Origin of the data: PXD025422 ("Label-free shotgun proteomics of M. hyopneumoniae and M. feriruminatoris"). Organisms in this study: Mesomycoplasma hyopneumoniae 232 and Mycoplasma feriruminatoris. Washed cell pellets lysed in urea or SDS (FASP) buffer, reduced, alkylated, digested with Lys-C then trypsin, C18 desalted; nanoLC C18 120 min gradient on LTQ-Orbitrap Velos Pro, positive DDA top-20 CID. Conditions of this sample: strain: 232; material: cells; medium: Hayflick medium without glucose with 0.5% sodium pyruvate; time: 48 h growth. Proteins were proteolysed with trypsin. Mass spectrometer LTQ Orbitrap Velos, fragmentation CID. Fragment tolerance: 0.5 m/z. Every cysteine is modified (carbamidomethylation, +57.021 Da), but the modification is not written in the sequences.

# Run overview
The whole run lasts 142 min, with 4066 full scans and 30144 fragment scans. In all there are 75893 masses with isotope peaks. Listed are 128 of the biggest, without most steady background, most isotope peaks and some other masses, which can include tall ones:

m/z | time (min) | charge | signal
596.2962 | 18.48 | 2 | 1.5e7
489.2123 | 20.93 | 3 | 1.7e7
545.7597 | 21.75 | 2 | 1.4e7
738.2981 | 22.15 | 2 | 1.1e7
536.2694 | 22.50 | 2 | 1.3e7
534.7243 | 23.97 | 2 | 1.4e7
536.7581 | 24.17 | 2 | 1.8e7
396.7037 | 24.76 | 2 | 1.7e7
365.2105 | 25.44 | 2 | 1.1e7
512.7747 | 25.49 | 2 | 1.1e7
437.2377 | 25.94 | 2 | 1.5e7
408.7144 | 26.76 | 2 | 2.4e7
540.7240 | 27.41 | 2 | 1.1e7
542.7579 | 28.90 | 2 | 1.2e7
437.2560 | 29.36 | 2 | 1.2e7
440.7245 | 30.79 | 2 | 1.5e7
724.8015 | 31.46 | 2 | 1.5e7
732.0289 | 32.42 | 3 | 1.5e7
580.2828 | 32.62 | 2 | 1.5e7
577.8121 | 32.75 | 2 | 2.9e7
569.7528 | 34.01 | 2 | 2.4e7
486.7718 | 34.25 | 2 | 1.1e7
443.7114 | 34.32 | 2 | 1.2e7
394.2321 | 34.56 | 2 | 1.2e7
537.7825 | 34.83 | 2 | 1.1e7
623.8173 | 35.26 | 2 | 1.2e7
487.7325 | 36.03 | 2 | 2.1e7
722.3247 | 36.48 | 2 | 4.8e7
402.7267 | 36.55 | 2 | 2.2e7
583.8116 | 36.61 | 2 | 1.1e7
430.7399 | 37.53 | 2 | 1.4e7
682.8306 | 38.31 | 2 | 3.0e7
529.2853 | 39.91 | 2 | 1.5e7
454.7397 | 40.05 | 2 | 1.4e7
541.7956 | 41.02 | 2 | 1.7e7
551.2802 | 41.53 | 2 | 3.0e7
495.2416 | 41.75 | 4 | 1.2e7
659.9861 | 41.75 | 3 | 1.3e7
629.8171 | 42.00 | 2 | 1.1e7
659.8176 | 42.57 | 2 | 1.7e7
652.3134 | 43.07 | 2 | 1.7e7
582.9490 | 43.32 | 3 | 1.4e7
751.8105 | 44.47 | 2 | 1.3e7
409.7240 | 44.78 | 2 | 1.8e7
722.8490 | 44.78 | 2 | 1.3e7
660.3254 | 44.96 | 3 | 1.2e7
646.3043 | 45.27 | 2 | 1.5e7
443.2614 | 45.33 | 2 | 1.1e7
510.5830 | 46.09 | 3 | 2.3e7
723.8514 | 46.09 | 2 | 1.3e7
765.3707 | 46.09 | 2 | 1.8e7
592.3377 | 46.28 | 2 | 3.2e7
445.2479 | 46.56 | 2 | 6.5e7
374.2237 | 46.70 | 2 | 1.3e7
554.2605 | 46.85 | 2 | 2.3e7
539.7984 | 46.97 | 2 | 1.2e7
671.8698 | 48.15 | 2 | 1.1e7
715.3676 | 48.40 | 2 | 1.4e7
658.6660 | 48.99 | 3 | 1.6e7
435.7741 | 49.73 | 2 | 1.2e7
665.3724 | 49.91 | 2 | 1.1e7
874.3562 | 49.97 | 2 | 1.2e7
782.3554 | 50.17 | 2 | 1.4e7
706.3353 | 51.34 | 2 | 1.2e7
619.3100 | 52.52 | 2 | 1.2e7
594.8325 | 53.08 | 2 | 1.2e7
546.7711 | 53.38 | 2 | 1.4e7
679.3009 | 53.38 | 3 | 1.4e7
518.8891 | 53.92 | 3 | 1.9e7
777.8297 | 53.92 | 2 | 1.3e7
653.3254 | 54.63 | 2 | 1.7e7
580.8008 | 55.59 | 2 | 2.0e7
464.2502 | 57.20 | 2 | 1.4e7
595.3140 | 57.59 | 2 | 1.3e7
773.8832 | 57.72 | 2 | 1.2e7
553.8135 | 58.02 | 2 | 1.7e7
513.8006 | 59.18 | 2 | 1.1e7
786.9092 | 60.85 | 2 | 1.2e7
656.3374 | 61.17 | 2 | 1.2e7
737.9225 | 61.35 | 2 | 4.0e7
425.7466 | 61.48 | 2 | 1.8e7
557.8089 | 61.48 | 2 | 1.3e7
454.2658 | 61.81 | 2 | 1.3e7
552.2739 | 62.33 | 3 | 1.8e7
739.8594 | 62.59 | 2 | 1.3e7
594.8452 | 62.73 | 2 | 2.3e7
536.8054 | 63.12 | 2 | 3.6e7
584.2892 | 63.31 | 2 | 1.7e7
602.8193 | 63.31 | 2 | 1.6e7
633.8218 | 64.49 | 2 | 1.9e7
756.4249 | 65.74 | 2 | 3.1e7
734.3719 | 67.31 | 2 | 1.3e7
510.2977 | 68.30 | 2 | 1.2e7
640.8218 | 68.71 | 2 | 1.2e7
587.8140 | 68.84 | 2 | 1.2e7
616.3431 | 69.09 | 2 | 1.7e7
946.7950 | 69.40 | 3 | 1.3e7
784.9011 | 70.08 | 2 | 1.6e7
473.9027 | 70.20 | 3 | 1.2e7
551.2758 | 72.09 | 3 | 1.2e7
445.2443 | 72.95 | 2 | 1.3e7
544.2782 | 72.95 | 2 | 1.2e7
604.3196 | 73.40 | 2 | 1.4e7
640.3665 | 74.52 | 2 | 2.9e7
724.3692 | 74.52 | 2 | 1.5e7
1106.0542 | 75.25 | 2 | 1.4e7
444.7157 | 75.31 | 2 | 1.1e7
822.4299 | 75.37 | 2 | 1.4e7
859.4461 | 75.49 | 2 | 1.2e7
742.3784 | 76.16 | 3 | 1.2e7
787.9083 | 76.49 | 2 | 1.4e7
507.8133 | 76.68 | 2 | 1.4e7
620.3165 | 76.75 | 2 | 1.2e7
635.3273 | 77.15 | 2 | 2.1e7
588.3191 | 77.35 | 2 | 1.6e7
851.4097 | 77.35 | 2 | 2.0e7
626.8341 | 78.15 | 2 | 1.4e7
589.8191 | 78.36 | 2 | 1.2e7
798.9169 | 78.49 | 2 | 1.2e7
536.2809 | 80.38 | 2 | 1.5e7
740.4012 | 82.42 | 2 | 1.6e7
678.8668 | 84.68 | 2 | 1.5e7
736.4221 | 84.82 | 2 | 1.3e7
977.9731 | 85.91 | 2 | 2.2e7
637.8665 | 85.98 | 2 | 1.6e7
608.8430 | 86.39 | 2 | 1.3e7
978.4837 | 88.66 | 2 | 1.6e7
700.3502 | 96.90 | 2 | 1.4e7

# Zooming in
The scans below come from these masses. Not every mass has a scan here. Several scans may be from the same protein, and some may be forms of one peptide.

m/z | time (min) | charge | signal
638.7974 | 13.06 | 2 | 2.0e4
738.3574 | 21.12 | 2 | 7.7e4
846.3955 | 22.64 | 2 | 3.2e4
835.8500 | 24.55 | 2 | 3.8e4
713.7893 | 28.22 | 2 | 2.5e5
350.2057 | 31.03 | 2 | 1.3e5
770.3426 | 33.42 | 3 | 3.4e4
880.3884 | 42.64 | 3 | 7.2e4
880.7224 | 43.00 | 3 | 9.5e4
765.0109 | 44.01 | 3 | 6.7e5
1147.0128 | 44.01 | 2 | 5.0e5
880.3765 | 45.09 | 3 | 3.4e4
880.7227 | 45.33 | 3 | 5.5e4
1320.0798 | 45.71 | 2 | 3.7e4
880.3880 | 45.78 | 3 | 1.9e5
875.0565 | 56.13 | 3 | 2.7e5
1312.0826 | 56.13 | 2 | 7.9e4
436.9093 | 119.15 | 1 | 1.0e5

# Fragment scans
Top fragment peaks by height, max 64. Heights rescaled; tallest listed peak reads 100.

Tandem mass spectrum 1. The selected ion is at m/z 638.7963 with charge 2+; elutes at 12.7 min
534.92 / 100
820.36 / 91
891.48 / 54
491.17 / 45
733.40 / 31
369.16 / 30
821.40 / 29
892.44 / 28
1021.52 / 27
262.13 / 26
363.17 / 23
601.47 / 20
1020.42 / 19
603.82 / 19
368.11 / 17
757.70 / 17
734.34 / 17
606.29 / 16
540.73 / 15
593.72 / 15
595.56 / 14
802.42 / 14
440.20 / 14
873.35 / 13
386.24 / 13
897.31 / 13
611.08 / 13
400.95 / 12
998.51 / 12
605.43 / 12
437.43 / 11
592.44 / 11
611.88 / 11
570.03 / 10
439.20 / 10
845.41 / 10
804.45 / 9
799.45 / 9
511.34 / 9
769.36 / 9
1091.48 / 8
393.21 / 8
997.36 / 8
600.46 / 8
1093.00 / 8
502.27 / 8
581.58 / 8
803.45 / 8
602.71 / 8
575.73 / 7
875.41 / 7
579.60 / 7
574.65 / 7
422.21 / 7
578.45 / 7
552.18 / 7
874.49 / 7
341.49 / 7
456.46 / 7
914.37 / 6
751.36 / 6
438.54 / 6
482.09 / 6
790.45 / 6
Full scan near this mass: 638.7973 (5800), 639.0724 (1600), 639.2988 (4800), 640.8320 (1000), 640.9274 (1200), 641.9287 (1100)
Suggested sequence: QGAEASNQQTSR, 99%
Source protein: P146 adhesin like-protein, p97 paralog (p146, Q5ZZM3, Mesomycoplasma hyopneumoniae)
Interpreted peaks:
- y2, 262.13
- y3, 363.17
- b4-H2O, 368.11
- b4-NH3, 369.16
- b4, 386.24
- b5-H2O, 439.20
- b5-NH3, 440.20
- y4, 491.17
- y6, 733.40
- y6+i, 734.34
- b8-NH3, 769.36
- y7, 820.36
- y7+i, 821.40
- y8-H2O, 873.35
- y8-H2O+i, 874.49
- y8, 891.48
- y8+i, 892.44
- b9-NH3, 897.31
- b9, 914.37
- b10-H2O, 997.36
- y9, 1020.42
- y10, 1091.48

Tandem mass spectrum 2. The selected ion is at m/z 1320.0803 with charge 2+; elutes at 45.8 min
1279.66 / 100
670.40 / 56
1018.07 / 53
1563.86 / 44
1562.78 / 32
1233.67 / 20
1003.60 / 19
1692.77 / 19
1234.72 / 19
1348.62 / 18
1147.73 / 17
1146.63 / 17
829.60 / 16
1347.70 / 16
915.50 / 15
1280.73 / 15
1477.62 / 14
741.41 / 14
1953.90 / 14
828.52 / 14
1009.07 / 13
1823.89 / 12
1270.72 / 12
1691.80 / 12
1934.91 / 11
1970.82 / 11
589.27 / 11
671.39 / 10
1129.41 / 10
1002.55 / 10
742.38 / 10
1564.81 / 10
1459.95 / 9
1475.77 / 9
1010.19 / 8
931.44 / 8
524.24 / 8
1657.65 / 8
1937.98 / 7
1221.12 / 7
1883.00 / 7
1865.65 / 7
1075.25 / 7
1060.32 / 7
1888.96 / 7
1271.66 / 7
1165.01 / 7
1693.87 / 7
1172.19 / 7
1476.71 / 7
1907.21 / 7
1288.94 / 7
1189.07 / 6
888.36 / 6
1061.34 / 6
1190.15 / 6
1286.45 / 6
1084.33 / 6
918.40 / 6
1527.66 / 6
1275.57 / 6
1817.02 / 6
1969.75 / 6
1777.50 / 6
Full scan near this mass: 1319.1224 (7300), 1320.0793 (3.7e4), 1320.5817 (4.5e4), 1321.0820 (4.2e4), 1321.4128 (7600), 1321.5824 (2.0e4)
Suggested sequence: QAMQM[+15.9949]PNMESQNSGSSSSAPAAAAAAK, 50% or QAM[+15.9949]QMPNMESQNSGSSSSAPAAAAAAK, 35% or QAMQMPNM[+15.9949]ESQNSGSSSSAPAAAAAAK, 5%
These differ only in where the modification sits.
Source protein: P146 adhesin like-protein, p97 paralog (p146, Q5ZZM3, Mesomycoplasma hyopneumoniae)
Interpreted peaks (top candidate):
- b5-NH3, 589.27
- y8, 670.40
- y8+i, 671.39
- y9, 741.41
- y10, 828.52
- y11, 915.50
- b8-NH3, 931.44
- y12, 1002.55
- b9-NH3, 1060.32
- y14, 1146.63
- y15, 1233.67
- y15+i, 1234.72
- b11-NH3, 1275.57
- y16, 1347.70
- y17, 1475.77
- y18, 1562.78
- y19, 1691.80
- b19, 1969.75

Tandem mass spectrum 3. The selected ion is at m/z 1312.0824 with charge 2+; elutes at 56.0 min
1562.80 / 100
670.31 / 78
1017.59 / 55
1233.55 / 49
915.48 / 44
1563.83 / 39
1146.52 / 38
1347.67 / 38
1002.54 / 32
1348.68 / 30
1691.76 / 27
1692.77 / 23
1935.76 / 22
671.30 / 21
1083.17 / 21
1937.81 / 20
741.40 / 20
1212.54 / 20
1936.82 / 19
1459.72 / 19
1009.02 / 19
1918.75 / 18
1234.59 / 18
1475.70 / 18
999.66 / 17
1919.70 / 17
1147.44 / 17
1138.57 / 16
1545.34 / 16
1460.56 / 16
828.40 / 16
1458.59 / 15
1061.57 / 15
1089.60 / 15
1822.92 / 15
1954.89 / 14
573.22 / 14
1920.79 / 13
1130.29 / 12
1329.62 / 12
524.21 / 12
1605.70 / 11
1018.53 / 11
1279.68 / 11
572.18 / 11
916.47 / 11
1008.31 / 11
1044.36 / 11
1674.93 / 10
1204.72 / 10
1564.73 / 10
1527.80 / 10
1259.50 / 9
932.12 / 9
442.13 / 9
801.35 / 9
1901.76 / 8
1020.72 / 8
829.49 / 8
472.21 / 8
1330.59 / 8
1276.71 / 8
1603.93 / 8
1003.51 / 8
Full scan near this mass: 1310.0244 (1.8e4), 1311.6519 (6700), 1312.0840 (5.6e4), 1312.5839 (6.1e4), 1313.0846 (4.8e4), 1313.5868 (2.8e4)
Suggested sequence: QAMQMPNMESQNSGSSSSAPAAAAAAK, 99%
Source protein: P146 adhesin like-protein, p97 paralog (p146, Q5ZZM3, Mesomycoplasma hyopneumoniae)
Interpreted peaks:
- b4-NH3, 442.13
- b5-H2O, 572.18
- b5-NH3 or y7, 573.22
- y8, 670.31
- y8+i, 671.30
- y9, 741.40
- b7, 801.35
- y10, 828.40
- y10+i, 829.49
- y11, 915.48
- y11+i, 916.47
- y12, 1002.54
- y12+i, 1003.51
- y22^2, 1017.59
- b9-NH3, 1044.36
- y23^2, 1083.17
- y13, 1089.60
- y14, 1146.52
- y14+i, 1147.44
- y25^2, 1212.54
- y15, 1233.55
- y15+i, 1234.59
- b11-NH3, 1259.50
- y16-H2O, 1329.62
- y16, 1347.67
- y16+i, 1348.68
- y17, 1475.70
- y18, 1562.80
- y18+i, 1563.83
- y19, 1691.76
- y19+i, 1692.77
- y20, 1822.92
- b19-H2O, 1935.76
- y21, 1936.82
- y21+i, 1937.81

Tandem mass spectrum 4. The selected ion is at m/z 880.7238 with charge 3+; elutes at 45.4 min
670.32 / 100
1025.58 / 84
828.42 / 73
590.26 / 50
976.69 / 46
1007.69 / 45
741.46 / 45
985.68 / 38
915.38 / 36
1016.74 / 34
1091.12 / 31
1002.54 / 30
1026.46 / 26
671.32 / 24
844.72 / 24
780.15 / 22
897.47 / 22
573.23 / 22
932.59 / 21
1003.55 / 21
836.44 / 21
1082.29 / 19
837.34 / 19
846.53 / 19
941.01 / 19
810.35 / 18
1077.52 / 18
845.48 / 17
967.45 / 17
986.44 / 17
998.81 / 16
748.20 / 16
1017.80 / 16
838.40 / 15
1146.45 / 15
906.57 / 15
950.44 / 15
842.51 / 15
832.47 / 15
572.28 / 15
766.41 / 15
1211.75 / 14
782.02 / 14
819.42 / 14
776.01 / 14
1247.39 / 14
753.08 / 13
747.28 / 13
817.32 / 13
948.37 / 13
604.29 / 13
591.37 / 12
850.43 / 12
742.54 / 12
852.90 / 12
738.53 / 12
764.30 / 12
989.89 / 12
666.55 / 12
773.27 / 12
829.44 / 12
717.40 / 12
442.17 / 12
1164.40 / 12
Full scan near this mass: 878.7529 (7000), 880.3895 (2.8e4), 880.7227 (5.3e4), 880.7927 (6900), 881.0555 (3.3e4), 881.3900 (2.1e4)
Suggested sequence: QAMQMPNM[+15.9949]ESQNSGSSSSAPAAAAAAK at M+1, 60% or QAMQMP[+15.9949]NMESQNSGSSSSAPAAAAAAK at M+1, 30% or QAMQM[+15.9949]PNMESQNSGSSSSAPAAAAAAK at M+1, 10%
These differ only in where the modification sits.
Source protein: P146 adhesin like-protein, p97 paralog (p146, Q5ZZM3, Mesomycoplasma hyopneumoniae)
Interpreted peaks (top candidate):
- b4-NH3, 442.17
- y7 or b5-NH3, 573.23
- b5, 590.26
- b5+i, 591.37
- y8, 670.32
- y8+i, 671.32
- y17^2 or b13-H2O^2, 738.53
- y9, 741.46
- y9+i, 742.54
- b13^2, 747.28
- b14^2, 776.01
- y18^2, 782.02
- b15-H2O^2 or y10-H2O, 810.35
- b15^2, 819.42
- y10, 828.42
- y10+i, 829.44
- y19^2, 846.53
- y11-H2O or b17-H2O^2, 897.47
- b17^2, 906.57
- y11, 915.38
- b18-H2O^2, 941.01
- b8, 948.37
- y21^2 or b19-H2O^2, 976.69
- b19^2, 985.68
- y12, 1002.54
- y12+i, 1003.55
- y22^2, 1025.58
- y23^2, 1091.12
- y14 or b10-H2O, 1146.45
- b10, 1164.40
- b25^2 or y25-H2O^2, 1211.75

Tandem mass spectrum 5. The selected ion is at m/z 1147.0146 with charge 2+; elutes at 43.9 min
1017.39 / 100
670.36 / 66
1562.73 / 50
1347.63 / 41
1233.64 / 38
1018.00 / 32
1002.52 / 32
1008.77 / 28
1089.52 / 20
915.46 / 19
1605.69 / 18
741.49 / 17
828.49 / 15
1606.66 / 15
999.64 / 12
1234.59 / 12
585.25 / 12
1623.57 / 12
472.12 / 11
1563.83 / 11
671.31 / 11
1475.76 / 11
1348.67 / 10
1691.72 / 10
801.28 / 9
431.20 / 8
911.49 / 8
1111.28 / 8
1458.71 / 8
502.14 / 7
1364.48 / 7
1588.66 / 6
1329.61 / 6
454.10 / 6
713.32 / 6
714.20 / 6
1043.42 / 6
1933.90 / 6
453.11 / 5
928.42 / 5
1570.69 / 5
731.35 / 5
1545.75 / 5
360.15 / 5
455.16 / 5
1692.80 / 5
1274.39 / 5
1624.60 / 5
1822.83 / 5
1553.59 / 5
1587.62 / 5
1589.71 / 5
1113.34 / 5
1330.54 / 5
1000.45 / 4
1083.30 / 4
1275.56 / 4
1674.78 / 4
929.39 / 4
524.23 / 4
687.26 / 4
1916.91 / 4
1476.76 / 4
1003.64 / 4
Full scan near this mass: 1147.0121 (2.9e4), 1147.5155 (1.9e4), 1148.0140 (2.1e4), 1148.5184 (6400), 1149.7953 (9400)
Compared with scan 3, the neutral mass is about 330.14 Da lighter. The peaks in common include scan 3's y13, y15, y16, y17, y18, y19, y20 and y22^2.
Suggested sequence: QMPNMESQNSGSSSSAPAAAAAAK, 99%
Source protein: P146 adhesin like-protein, p97 paralog (p146, Q5ZZM3, Mesomycoplasma hyopneumoniae)
Interpreted peaks:
- y4, 360.15
- y5, 431.20
- b4-H2O, 453.11
- b4-NH3, 454.10
- b5-NH3, 585.25
- y8, 670.36
- y8+i, 671.31
- b6-H2O, 713.32
- b6, 731.35
- y9, 741.49
- b7-NH3, 801.28
- y10, 828.49
- y11, 915.46
- b8-H2O, 928.42
- y12, 1002.52
- y12+i, 1003.64
- y22^2, 1017.39
- b9-NH3, 1043.42
- y13, 1089.52
- y15, 1233.64
- y15+i, 1234.59
- b12-NH3, 1274.39
- b12-NH3+i, 1275.56
- y16-H2O, 1329.61
- y16, 1347.63
- y16+i, 1348.67
- y17-NH3, 1458.71
- y17, 1475.76
- y17+i, 1476.76
- y18-NH3, 1545.75
- y18, 1562.73
- y18+i, 1563.83
- b16-H2O, 1605.69
- b16-H2O+i, 1606.66
- b16, 1623.57
- b16+i, 1624.60
- y19-NH3, 1674.78
- y19, 1691.72
- y19+i, 1692.80
- y20, 1822.83
- b20-NH3, 1916.91
- b20, 1933.90

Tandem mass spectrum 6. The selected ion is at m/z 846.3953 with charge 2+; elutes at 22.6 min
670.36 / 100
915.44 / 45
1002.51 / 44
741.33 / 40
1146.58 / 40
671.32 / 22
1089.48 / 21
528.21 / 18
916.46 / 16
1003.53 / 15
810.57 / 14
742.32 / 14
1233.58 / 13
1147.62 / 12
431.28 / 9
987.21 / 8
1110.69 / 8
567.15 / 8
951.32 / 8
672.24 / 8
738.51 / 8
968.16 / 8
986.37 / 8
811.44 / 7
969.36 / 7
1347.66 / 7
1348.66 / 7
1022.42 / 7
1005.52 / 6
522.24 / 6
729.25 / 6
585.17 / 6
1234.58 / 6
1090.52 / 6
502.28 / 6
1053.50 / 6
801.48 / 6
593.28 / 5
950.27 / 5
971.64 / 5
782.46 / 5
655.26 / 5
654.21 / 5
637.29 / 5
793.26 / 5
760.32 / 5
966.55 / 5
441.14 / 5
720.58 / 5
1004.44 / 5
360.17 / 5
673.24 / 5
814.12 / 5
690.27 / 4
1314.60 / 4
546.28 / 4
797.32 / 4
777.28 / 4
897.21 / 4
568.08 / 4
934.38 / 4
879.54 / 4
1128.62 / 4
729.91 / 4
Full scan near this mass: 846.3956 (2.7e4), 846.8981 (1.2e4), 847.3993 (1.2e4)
Relative to scan 5, this peptide measures about 601.24 Da lighter. The peaks in common include scan 5's y5, y8, y9, y11, y12, y13, y15 and y16. Moved by the same mass: that scan's b16 to 1022.42 (b11 here).
Suggested sequence: ESQNSGSSSSAPAAAAAAK, 99%
Source protein: P146 adhesin like-protein, p97 paralog (p146, Q5ZZM3, Mesomycoplasma hyopneumoniae)
Interpreted peaks:
- y4, 360.17
- y5, 431.28
- b4-H2O, 441.14
- y6, 502.28
- b5-H2O, 528.21
- b5, 546.28
- b6-H2O, 585.17
- y8, 670.36
- y8+i, 671.32
- b7, 690.27
- y17^2, 738.51
- y9, 741.33
- y9+i, 742.32
- b8-NH3, 760.32
- b8, 777.28
- y11, 915.44
- y11+i, 916.46
- b10-NH3, 934.38
- b10, 951.32
- y12, 1002.51
- y12+i, 1003.53
- b11, 1022.42
- y13, 1089.48
- y13+i, 1090.52
- y14-H2O, 1128.62
- y14, 1146.58
- y14+i, 1147.62
- y15, 1233.58
- y15+i, 1234.58
- b15-H2O, 1314.60
- y16, 1347.66
- y16+i, 1348.66

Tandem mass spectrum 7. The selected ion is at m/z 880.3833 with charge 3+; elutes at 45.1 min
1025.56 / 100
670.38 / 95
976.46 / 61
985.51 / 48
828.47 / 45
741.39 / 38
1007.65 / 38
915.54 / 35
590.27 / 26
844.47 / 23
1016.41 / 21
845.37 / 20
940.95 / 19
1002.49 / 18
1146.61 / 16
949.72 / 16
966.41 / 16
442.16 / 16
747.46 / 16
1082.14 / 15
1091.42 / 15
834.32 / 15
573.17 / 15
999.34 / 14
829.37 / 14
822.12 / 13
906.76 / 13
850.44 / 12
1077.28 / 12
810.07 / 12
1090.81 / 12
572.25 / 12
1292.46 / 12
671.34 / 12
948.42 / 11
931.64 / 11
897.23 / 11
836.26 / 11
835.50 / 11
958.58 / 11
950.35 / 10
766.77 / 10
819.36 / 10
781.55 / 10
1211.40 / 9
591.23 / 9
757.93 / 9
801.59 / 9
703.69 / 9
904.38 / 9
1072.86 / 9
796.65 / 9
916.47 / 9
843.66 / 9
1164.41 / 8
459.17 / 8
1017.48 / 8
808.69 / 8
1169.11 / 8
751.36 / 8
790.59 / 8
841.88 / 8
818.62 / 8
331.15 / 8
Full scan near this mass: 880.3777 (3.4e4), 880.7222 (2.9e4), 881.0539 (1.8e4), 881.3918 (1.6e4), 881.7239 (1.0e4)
Relative to scan 3, this peptide measures about 15.98 Da heavier. Shared peaks include that scan's y8, y9, y10, y11, y12 and y14. Moved by the same mass, divided by the ion's charge: scan 3's y22^2 to 1025.56.
Suggested sequence: QAMQMPNM[+15.9949]ESQNSGSSSSAPAAAAAAK, 90%
Source protein: P146 adhesin like-protein, p97 paralog (p146, Q5ZZM3, Mesomycoplasma hyopneumoniae)
Interpreted peaks:
- b3, 331.15
- b4-NH3, 442.16
- b4, 459.17
- b5-H2O, 572.25
- b5, 590.27
- b5+i, 591.23
- y8, 670.38
- y8+i, 671.34
- y9, 741.39
- b13^2, 747.46
- b14-H2O^2, 766.77
- b15^2, 819.36
- y10, 828.47
- y10+i, 829.37
- y11, 915.54
- y11+i, 916.47
- b18-H2O^2, 940.95
- b8, 948.42
- b18^2, 950.35
- b19-H2O^2 or y21^2, 976.46
- b19^2, 985.51
- y12, 1002.49
- y22^2, 1025.56
- b9, 1077.28
- y23-H2O^2, 1082.14
- y14, 1146.61
- b10, 1164.41
- b11, 1292.46

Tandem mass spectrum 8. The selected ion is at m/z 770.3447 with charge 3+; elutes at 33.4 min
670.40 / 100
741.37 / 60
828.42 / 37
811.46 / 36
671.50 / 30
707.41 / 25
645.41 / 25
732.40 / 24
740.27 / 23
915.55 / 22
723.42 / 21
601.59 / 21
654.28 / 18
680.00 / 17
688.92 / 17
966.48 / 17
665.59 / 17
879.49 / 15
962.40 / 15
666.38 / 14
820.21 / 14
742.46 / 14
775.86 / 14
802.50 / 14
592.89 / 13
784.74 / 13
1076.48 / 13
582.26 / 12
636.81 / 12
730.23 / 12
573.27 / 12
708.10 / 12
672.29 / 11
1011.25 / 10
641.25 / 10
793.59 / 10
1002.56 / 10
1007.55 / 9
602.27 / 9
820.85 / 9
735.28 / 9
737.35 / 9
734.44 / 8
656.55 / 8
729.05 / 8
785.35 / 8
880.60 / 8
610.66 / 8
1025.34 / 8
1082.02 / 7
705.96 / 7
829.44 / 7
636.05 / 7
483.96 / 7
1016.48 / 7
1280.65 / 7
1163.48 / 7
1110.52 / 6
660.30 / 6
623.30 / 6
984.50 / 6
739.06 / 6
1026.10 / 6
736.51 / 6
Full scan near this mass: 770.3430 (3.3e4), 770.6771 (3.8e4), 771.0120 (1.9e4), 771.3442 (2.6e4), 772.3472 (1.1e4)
Relative to scan 5, the neutral mass is about 16.00 Da heavier. The peaks in common include scan 5's y8, y10, y11 and y12. Moved by the same mass, divided by the ion's charge: scan 5's y22^2 to 1025.34.
Suggested sequence: QMPNM[+15.9949]ESQNSGSSSSAPAAAAAAK, 50% or QM[+15.9949]PNMESQNSGSSSSAPAAAAAAK, 25% or QMP[+15.9949]NMESQNSGSSSSAPAAAAAAK, 15%
These differ only in where the modification sits.
Source protein: P146 adhesin like-protein, p97 paralog (p146, Q5ZZM3, Mesomycoplasma hyopneumoniae)
Interpreted peaks (top candidate):
- y7, 573.27
- b12-H2O^2, 645.41
- b12^2, 654.28
- y8, 670.40
- y8+i, 671.50
- b13-H2O^2, 688.92
- y9-H2O, 723.42
- b6-NH3, 730.23
- b14-H2O^2, 732.40
- y9 or b14^2, 741.37
- b15-H2O^2, 775.86
- b15^2, 784.74
- b16-H2O^2 or y10-NH3, 811.46
- y10, 828.42
- y10+i, 829.44
- y11, 915.55
- b8, 962.40
- b20-H2O^2, 966.48
- y12-H2O, 984.50
- y12, 1002.56
- b21^2, 1011.25
- y22-H2O^2, 1016.48
- y22^2, 1025.34
- b9, 1076.48
- b10, 1163.48

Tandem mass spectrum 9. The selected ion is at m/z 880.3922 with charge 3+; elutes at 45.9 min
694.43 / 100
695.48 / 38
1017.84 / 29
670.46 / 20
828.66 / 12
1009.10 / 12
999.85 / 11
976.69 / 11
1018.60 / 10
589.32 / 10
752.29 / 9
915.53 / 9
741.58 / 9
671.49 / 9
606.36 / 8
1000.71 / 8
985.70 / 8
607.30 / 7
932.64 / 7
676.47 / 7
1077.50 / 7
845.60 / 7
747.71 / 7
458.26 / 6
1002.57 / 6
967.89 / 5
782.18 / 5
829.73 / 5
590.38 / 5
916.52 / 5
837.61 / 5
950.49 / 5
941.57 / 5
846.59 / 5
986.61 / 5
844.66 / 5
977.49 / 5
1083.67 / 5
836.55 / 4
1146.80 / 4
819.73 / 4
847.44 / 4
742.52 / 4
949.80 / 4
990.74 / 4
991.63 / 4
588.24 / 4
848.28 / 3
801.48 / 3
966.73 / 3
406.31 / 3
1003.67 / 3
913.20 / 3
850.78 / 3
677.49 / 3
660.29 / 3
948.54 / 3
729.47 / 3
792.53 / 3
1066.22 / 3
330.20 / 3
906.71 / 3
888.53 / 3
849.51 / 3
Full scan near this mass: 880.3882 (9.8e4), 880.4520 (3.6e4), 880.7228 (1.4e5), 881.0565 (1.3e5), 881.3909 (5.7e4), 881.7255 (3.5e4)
Same precursor as scan 7. A modification may sit on another residue here, which would move the fragments between the two sites. Recurring here: that scan's b8, b9, b19^2, y8, y9, y10, y11 and y12.
Suggested sequence: QAM[+15.9949]QMPNMESQNSGSSSSAPAAAAAAK, 70% or QAMQM[+15.9949]PNMESQNSGSSSSAPAAAAAAK, 20%
These differ only in where the modification sits.
Source protein: P146 adhesin like-protein, p97 paralog (p146, Q5ZZM3, Mesomycoplasma hyopneumoniae)
Interpreted peaks (top candidate):
- b3-NH3, 330.20
- b5-NH3, 589.32
- b5-NH3+i, 590.38
- b5, 606.36
- y8, 670.46
- y8+i, 671.49
- y9, 741.58
- y9+i, 742.52
- y10, 828.66
- y10+i, 829.73
- y11, 915.53
- y11+i, 916.52
- b8, 948.54
- b19-H2O^2, 976.69
- b19^2, 985.70
- y12, 1002.57
- y12+i, 1003.67
- y22^2, 1017.84
- b9, 1077.50

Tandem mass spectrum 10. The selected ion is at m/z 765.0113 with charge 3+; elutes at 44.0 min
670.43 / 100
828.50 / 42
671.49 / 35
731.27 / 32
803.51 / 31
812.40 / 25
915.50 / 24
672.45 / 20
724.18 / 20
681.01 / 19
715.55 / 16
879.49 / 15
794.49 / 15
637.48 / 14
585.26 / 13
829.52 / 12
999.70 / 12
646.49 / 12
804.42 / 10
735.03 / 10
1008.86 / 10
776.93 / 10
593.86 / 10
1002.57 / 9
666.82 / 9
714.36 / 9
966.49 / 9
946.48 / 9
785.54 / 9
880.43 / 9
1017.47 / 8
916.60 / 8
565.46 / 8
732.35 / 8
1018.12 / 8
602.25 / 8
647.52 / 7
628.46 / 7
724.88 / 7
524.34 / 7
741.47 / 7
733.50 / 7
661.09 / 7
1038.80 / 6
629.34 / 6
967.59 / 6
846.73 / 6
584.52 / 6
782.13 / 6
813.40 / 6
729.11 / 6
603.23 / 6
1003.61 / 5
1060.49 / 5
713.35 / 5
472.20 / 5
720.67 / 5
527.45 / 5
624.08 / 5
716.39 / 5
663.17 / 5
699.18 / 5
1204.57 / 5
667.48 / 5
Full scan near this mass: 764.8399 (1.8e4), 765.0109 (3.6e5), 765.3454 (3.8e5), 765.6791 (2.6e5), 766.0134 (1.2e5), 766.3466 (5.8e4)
The same neutral mass as scan 5, in a different charge state and at about the same time. Shared peaks include that scan's b6, y8, y9, y10, y11, y12 and y22^2.
Suggested sequence: QMPNMESQNSGSSSSAPAAAAAAK, 90%
Source protein: P146 adhesin like-protein, p97 paralog (p146, Q5ZZM3, Mesomycoplasma hyopneumoniae)
Interpreted peaks:
- b5-NH3, 585.26
- b5, 602.25
- b12-H2O^2, 637.48
- b12^2, 646.49
- y8, 670.43
- y8+i, 671.49
- b13-H2O^2, 681.01
- b6-H2O, 713.35
- b6-NH3, 714.36
- b6, 731.27
- b6+i, 732.35
- y9, 741.47
- b15^2, 776.93
- y18^2, 782.13
- b16-H2O^2, 803.51
- b16^2, 812.40
- y10, 828.50
- y10+i, 829.52
- y11, 915.50
- y11+i, 916.60
- b8, 946.48
- y12, 1002.57
- y12+i, 1003.61
- y22^2, 1017.47
- b9, 1060.49
- b11, 1204.57

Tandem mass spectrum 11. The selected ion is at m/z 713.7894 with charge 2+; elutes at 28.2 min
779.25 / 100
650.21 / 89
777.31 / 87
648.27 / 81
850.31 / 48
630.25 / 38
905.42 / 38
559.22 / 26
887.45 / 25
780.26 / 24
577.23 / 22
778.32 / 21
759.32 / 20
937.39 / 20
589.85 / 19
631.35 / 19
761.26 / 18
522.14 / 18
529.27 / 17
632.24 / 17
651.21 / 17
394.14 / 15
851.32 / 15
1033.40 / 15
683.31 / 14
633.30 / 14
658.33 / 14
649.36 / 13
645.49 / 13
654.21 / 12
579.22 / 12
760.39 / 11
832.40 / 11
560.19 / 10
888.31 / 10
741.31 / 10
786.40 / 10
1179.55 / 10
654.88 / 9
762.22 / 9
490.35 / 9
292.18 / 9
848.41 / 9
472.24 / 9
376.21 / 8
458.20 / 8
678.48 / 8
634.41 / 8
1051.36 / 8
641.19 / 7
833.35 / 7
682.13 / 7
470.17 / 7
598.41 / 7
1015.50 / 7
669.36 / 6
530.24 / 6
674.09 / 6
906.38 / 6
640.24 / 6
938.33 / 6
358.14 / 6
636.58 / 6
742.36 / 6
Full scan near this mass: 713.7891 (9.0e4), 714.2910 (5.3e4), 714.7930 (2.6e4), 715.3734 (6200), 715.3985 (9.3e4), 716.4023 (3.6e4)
Suggested sequence: DDYQGAEASNQQT, 99%
Source protein: P146 adhesin like-protein, p97 paralog (p146, Q5ZZM3, Mesomycoplasma hyopneumoniae)
Interpreted peaks:
- y3-H2O, 358.14
- y3, 376.21
- b3, 394.14
- y4-H2O, 472.24
- y4, 490.35
- b4, 522.14
- y5-H2O, 559.22
- y5, 577.23
- b5, 579.22
- y6, 648.27
- y6+i, 649.36
- b6, 650.21
- b6+i, 651.21
- y7-H2O, 759.32
- y7-H2O+i, 760.39
- b7-H2O, 761.26
- y7, 777.31
- y7+i, 778.32
- b7, 779.25
- b7+i, 780.26
- y8, 848.41
- b8, 850.31
- b8+i, 851.32
- y9, 905.42
- y9+i, 906.38
- b9, 937.39
- b9+i, 938.33
- y10-H2O, 1015.50
- y10 or b10-H2O, 1033.40
- b10, 1051.36
- b11 or y11-NH3, 1179.55

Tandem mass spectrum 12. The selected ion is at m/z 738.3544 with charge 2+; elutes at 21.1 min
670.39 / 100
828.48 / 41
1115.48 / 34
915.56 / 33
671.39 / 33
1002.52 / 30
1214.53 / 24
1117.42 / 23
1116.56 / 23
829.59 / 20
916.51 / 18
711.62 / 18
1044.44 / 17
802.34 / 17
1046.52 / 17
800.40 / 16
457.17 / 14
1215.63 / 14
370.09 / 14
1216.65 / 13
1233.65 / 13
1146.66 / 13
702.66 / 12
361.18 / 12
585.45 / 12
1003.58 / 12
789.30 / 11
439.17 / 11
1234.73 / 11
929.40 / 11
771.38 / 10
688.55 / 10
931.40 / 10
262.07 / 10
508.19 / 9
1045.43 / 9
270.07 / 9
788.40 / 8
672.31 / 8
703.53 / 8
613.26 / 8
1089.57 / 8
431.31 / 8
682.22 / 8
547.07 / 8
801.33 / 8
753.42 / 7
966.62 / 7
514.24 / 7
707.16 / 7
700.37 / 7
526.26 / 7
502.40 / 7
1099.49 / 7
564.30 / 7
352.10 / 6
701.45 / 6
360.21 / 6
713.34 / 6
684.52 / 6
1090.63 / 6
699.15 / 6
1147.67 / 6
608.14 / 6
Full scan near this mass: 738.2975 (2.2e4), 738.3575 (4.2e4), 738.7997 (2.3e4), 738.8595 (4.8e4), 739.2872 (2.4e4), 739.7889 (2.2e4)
Relative to scan 6, this peptide measures about 216.08 Da lighter. Shared peaks include scan 6's y5, y6, y8, y11, y12, y13, y14 and y15.
Suggested sequence: QNSGSSSSAPAAAAAAK, 99%
Source protein: P146 adhesin like-protein, p97 paralog (p146, Q5ZZM3, Mesomycoplasma hyopneumoniae)
Interpreted peaks:
- y4, 360.21
- b4-NH3, 370.09
- y5, 431.31
- b5-NH3, 457.17
- y6, 502.40
- y8, 670.39
- y8+i, 671.39
- b9-H2O, 788.40
- b9-NH3, 789.30
- y10, 828.48
- y10+i, 829.59
- y11, 915.56
- y11+i, 916.51
- y12, 1002.52
- y12+i, 1003.58
- y13, 1089.57
- y13+i, 1090.63
- b13-NH3, 1099.49
- b13, 1116.56
- y14, 1146.66
- y14+i, 1147.67
- y15, 1233.65
- y15+i, 1234.73

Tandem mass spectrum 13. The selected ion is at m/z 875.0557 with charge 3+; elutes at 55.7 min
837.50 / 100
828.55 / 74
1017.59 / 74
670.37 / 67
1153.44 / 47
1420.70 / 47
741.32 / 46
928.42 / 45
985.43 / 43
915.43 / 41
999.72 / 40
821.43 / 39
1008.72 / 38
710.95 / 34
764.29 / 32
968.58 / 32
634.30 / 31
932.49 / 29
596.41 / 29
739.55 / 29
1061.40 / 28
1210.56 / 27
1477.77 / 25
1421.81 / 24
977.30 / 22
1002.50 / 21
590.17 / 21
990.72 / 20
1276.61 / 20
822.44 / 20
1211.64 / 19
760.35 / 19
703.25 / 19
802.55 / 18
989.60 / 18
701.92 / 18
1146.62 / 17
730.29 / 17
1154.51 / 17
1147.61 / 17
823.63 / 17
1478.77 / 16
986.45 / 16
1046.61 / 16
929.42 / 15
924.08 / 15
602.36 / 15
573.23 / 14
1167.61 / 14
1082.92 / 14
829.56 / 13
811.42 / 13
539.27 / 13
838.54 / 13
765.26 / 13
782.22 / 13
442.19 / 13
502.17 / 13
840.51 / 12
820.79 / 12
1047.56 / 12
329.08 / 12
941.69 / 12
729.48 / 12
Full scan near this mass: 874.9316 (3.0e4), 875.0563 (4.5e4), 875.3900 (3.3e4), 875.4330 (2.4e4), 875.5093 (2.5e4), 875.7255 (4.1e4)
Same neutral mass as scan 3, in a different charge state and at about the same time. Shared peaks include scan 3's y8, y9, y10, y11, y12, y14, y22^2 and y23^2.
Suggested sequence: QAMQMPNMESQNSGSSSSAPAAAAAAK, 99%
Source protein: P146 adhesin like-protein, p97 paralog (p146, Q5ZZM3, Mesomycoplasma hyopneumoniae)
Interpreted peaks:
- b4-NH3, 442.19
- y6, 502.17
- y7, 573.23
- b5, 590.17
- y8, 670.37
- y17-H2O^2, 729.48
- b13^2, 739.55
- y9, 741.32
- y18^2, 782.22
- b15-H2O^2, 802.55
- b15^2 or y10-NH3, 811.42
- y10, 828.55
- y10+i, 829.56
- y11, 915.43
- b8, 932.49
- b19-H2O^2 or y21^2, 968.58
- b19^2, 977.30
- y12, 1002.50
- y22^2, 1017.59
- b9 or b21^2, 1061.40
- y23^2, 1082.92
- y14, 1146.62
- b11, 1276.61
- b13, 1477.77
- b13+i, 1478.77

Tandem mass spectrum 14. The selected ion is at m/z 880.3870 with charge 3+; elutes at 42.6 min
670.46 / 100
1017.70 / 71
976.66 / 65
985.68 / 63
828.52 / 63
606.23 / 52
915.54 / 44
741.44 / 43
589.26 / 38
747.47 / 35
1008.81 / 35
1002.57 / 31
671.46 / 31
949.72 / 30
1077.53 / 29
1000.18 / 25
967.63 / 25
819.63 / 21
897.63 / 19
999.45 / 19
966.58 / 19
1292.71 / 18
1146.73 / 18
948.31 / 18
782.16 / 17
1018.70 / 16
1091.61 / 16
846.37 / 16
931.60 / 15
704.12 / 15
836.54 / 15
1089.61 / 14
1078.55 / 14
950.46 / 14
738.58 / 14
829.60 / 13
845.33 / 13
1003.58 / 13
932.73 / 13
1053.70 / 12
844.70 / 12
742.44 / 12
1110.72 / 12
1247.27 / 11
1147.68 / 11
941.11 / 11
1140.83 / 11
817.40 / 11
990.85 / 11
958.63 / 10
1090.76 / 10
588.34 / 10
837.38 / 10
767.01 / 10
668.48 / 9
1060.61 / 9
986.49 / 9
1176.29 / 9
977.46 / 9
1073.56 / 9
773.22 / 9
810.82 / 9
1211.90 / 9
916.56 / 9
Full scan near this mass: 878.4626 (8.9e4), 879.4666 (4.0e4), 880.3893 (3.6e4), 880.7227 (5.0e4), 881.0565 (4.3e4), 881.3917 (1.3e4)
The same precursor as scan 7, but 3 min earlier. A modification may sit on another residue here, which would move the fragments between the two sites. Shared peaks include that scan's b13^2, b15^2, b19^2, y8, y9, y10, y11 and y12.
Suggested sequence: QAMQM[+15.9949]PNMESQNSGSSSSAPAAAAAAK, 55% or QAM[+15.9949]QMPNMESQNSGSSSSAPAAAAAAK, 45%
These differ only in where the modification sits.
Source protein: P146 adhesin like-protein, p97 paralog (p146, Q5ZZM3, Mesomycoplasma hyopneumoniae)
Interpreted peaks (top candidate):
- b5-NH3, 589.26
- b5, 606.23
- y8, 670.46
- y8+i, 671.46
- y17^2 or b13-H2O^2, 738.58
- y9, 741.44
- y9+i, 742.44
- b13^2, 747.47
- b14-H2O^2, 767.01
- y18^2, 782.16
- b7, 817.40
- b15^2, 819.63
- y10, 828.52
- y10+i, 829.60
- y19^2, 846.37
- y11, 915.54
- y11+i, 916.56
- b18-H2O^2, 941.11
- b19-H2O^2, 976.66
- b19^2, 985.68
- y12, 1002.57
- y12+i, 1003.58
- y22^2, 1017.70
- b9, 1077.53
- b9+i, 1078.55
- y13, 1089.61
- y13+i, 1090.76
- b24^2, 1176.29
- b26^2 or y26-H2O^2, 1247.27

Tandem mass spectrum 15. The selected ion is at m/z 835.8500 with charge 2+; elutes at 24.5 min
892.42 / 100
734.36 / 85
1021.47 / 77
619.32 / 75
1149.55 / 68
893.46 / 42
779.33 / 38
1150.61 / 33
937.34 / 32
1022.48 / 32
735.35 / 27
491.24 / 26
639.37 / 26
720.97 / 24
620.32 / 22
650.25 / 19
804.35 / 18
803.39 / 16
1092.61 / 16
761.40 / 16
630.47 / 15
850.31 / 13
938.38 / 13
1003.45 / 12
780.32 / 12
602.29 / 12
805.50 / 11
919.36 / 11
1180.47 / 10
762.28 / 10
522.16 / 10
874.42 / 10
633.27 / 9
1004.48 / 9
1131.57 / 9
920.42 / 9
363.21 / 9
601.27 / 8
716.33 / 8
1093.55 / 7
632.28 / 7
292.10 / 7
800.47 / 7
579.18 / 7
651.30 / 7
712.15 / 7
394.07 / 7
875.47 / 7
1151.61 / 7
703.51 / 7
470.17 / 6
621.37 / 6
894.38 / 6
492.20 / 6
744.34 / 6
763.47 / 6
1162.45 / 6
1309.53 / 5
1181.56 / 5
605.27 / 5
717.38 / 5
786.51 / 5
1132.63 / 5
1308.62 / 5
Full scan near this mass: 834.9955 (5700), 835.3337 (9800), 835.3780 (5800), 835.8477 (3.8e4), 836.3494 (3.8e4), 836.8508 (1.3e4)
Compared with scan 11, this peptide measures about 244.12 Da heavier. The peaks in common include that scan's b3, b4, b5, b6, b7, b8 and b9. Moved by the same mass: that scan's y4 to 734.36 (y6 here), y6 to 892.42 (y8 here), y7 to 1021.47 (y9 here), y8 to 1092.61 (y10 here), y9 to 1149.55 (y11 here).
Suggested sequence: DDYQGAEASN[+0.9840]QQTSR, 65% or DDYQGAEASNQ[+0.9840]QTSR, 30%
These differ only in where the modification sits.
Source protein: P146 adhesin like-protein, p97 paralog (p146, Q5ZZM3, Mesomycoplasma hyopneumoniae)
Interpreted peaks (top candidate):
- y3, 363.21
- b3, 394.07
- y4, 491.24
- y4+i, 492.20
- b4, 522.16
- b5, 579.18
- y5-H2O, 601.27
- y5-NH3, 602.29
- y5, 619.32
- y5+i, 620.32
- y12-H2O^2, 630.47
- b6-H2O, 632.28
- b6-NH3, 633.27
- y12^2, 639.37
- b6, 650.25
- b6+i, 651.30
- y6-H2O, 716.33
- y13^2, 720.97
- y6, 734.36
- y6+i, 735.35
- b7, 779.33
- b7+i, 780.32
- y7-H2O, 803.39
- y7-NH3, 804.35
- y7-NH3+i, 805.50
- b8, 850.31
- y8-H2O, 874.42
- y8, 892.42
- y8+i, 893.46
- b9-H2O, 919.36
- b9, 937.34
- b9+i, 938.38
- y9-H2O, 1003.45
- y9, 1021.47
- y9+i, 1022.48
- y10, 1092.61
- y10+i, 1093.55
- y11-H2O, 1131.57
- y11-H2O+i, 1132.63
- y11, 1149.55
- y11+i, 1150.61
- b11-H2O, 1162.45
- b11, 1180.47
- b11+i, 1181.56
- b12, 1308.62

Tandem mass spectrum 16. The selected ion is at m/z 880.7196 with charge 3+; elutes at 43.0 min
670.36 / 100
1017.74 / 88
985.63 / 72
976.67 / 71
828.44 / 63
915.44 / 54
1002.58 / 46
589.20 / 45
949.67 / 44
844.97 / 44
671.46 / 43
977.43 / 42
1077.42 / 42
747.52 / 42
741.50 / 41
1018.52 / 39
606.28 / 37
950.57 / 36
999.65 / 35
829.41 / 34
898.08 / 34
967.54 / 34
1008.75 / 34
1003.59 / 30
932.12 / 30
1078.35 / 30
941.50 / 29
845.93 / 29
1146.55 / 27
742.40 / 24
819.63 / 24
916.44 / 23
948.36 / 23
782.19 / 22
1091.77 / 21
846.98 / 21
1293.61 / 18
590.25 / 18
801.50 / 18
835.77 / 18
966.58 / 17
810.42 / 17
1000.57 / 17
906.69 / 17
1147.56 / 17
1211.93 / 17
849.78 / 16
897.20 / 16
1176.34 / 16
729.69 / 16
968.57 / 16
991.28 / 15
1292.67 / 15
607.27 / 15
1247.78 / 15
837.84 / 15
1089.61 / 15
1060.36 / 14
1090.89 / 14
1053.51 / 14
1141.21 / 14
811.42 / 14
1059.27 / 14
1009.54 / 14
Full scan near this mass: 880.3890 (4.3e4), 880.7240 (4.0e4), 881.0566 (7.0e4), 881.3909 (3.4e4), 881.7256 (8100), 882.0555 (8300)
Relative to scan 7, the neutral mass is about 1.01 Da heavier. The peaks in common include scan 7's y8, y9, y10, y11, y12 and y14.
Suggested sequence: Q[+0.9840]AMQM[+15.9949]PNMESQNSGSSSSAPAAAAAAK, 50% or QAMQM[+15.9949]PNMESQN[+0.9840]SGSSSSAPAAAAAAK, 15% or QAMQM[+15.9949]PNMESQ[+0.9840]NSGSSSSAPAAAAAAK, 10% or QAMQ[+0.9840]M[+15.9949]PNMESQNSGSSSSAPAAAAAAK, 5%
These differ only in where the modification sits.
Source protein: P146 adhesin like-protein, p97 paralog (p146, Q5ZZM3, Mesomycoplasma hyopneumoniae), if the peptide is right
Interpreted peaks (top candidate):
- b5-H2O, 589.20
- y8, 670.36
- y8+i, 671.46
- y9, 741.50
- y9+i, 742.40
- y18^2, 782.19
- y10-H2O, 810.42
- y10, 828.44
- y10+i, 829.41
- b17-H2O^2, 898.08
- y11, 915.44
- y11+i, 916.44
- b18-H2O^2, 941.50
- y12, 1002.58
- y12+i, 1003.59
- y22^2, 1017.74
- b9-H2O, 1060.36
- y13, 1089.61
- b23^2, 1141.21
- y14, 1146.55
- y14+i, 1147.56
- b11, 1293.61

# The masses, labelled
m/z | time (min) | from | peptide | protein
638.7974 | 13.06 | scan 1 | QGAEASNQQTSR | p146
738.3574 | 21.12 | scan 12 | QNSGSSSSAPAAAAAAK | p146
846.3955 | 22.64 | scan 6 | ESQNSGSSSSAPAAAAAAK | p146
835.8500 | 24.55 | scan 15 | DDYQGAEASN[+0.9840]QQTSR (site uncertain) | p146
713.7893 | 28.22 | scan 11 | DDYQGAEASNQQT | p146
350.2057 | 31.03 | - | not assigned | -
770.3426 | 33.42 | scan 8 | QMPNM[+15.9949]ESQNSGSSSSAPAAAAAAK (site uncertain) | p146
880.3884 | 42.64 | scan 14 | QAMQM[+15.9949]PNMESQNSGSSSSAPAAAAAAK (site uncertain) | p146
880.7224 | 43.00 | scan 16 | Q[+0.9840]AMQM[+15.9949]PNMESQNSGSSSSAPAAAAAAK (uncertain) | p146, if the peptide is right
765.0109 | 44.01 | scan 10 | QMPNMESQNSGSSSSAPAAAAAAK | p146
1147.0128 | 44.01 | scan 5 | QMPNMESQNSGSSSSAPAAAAAAK | p146
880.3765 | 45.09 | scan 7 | QAMQMPNM[+15.9949]ESQNSGSSSSAPAAAAAAK | p146
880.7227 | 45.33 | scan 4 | QAMQMPNM[+15.9949]ESQNSGSSSSAPAAAAAAK at M+1 (site uncertain) | p146
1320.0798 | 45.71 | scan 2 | QAMQM[+15.9949]PNMESQNSGSSSSAPAAAAAAK (site uncertain) | p146
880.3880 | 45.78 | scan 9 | QAM[+15.9949]QMPNMESQNSGSSSSAPAAAAAAK (site uncertain) | p146
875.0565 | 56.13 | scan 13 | QAMQMPNMESQNSGSSSSAPAAAAAAK | p146
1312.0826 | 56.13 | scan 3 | QAMQMPNMESQNSGSSSSAPAAAAAAK | p146
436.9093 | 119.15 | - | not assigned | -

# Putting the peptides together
- Scans 1, 2, 3, 4, 5, 6, 7, 8, 9, 10, 11, 12, 13, 14 and 15: 7 peptides of P146 adhesin like-protein, p97 paralog (p146, Q5ZZM3, Mesomycoplasma hyopneumoniae). These scans cover residues 1273-1314 of its 1317 residues. Scan 16 may belong here too.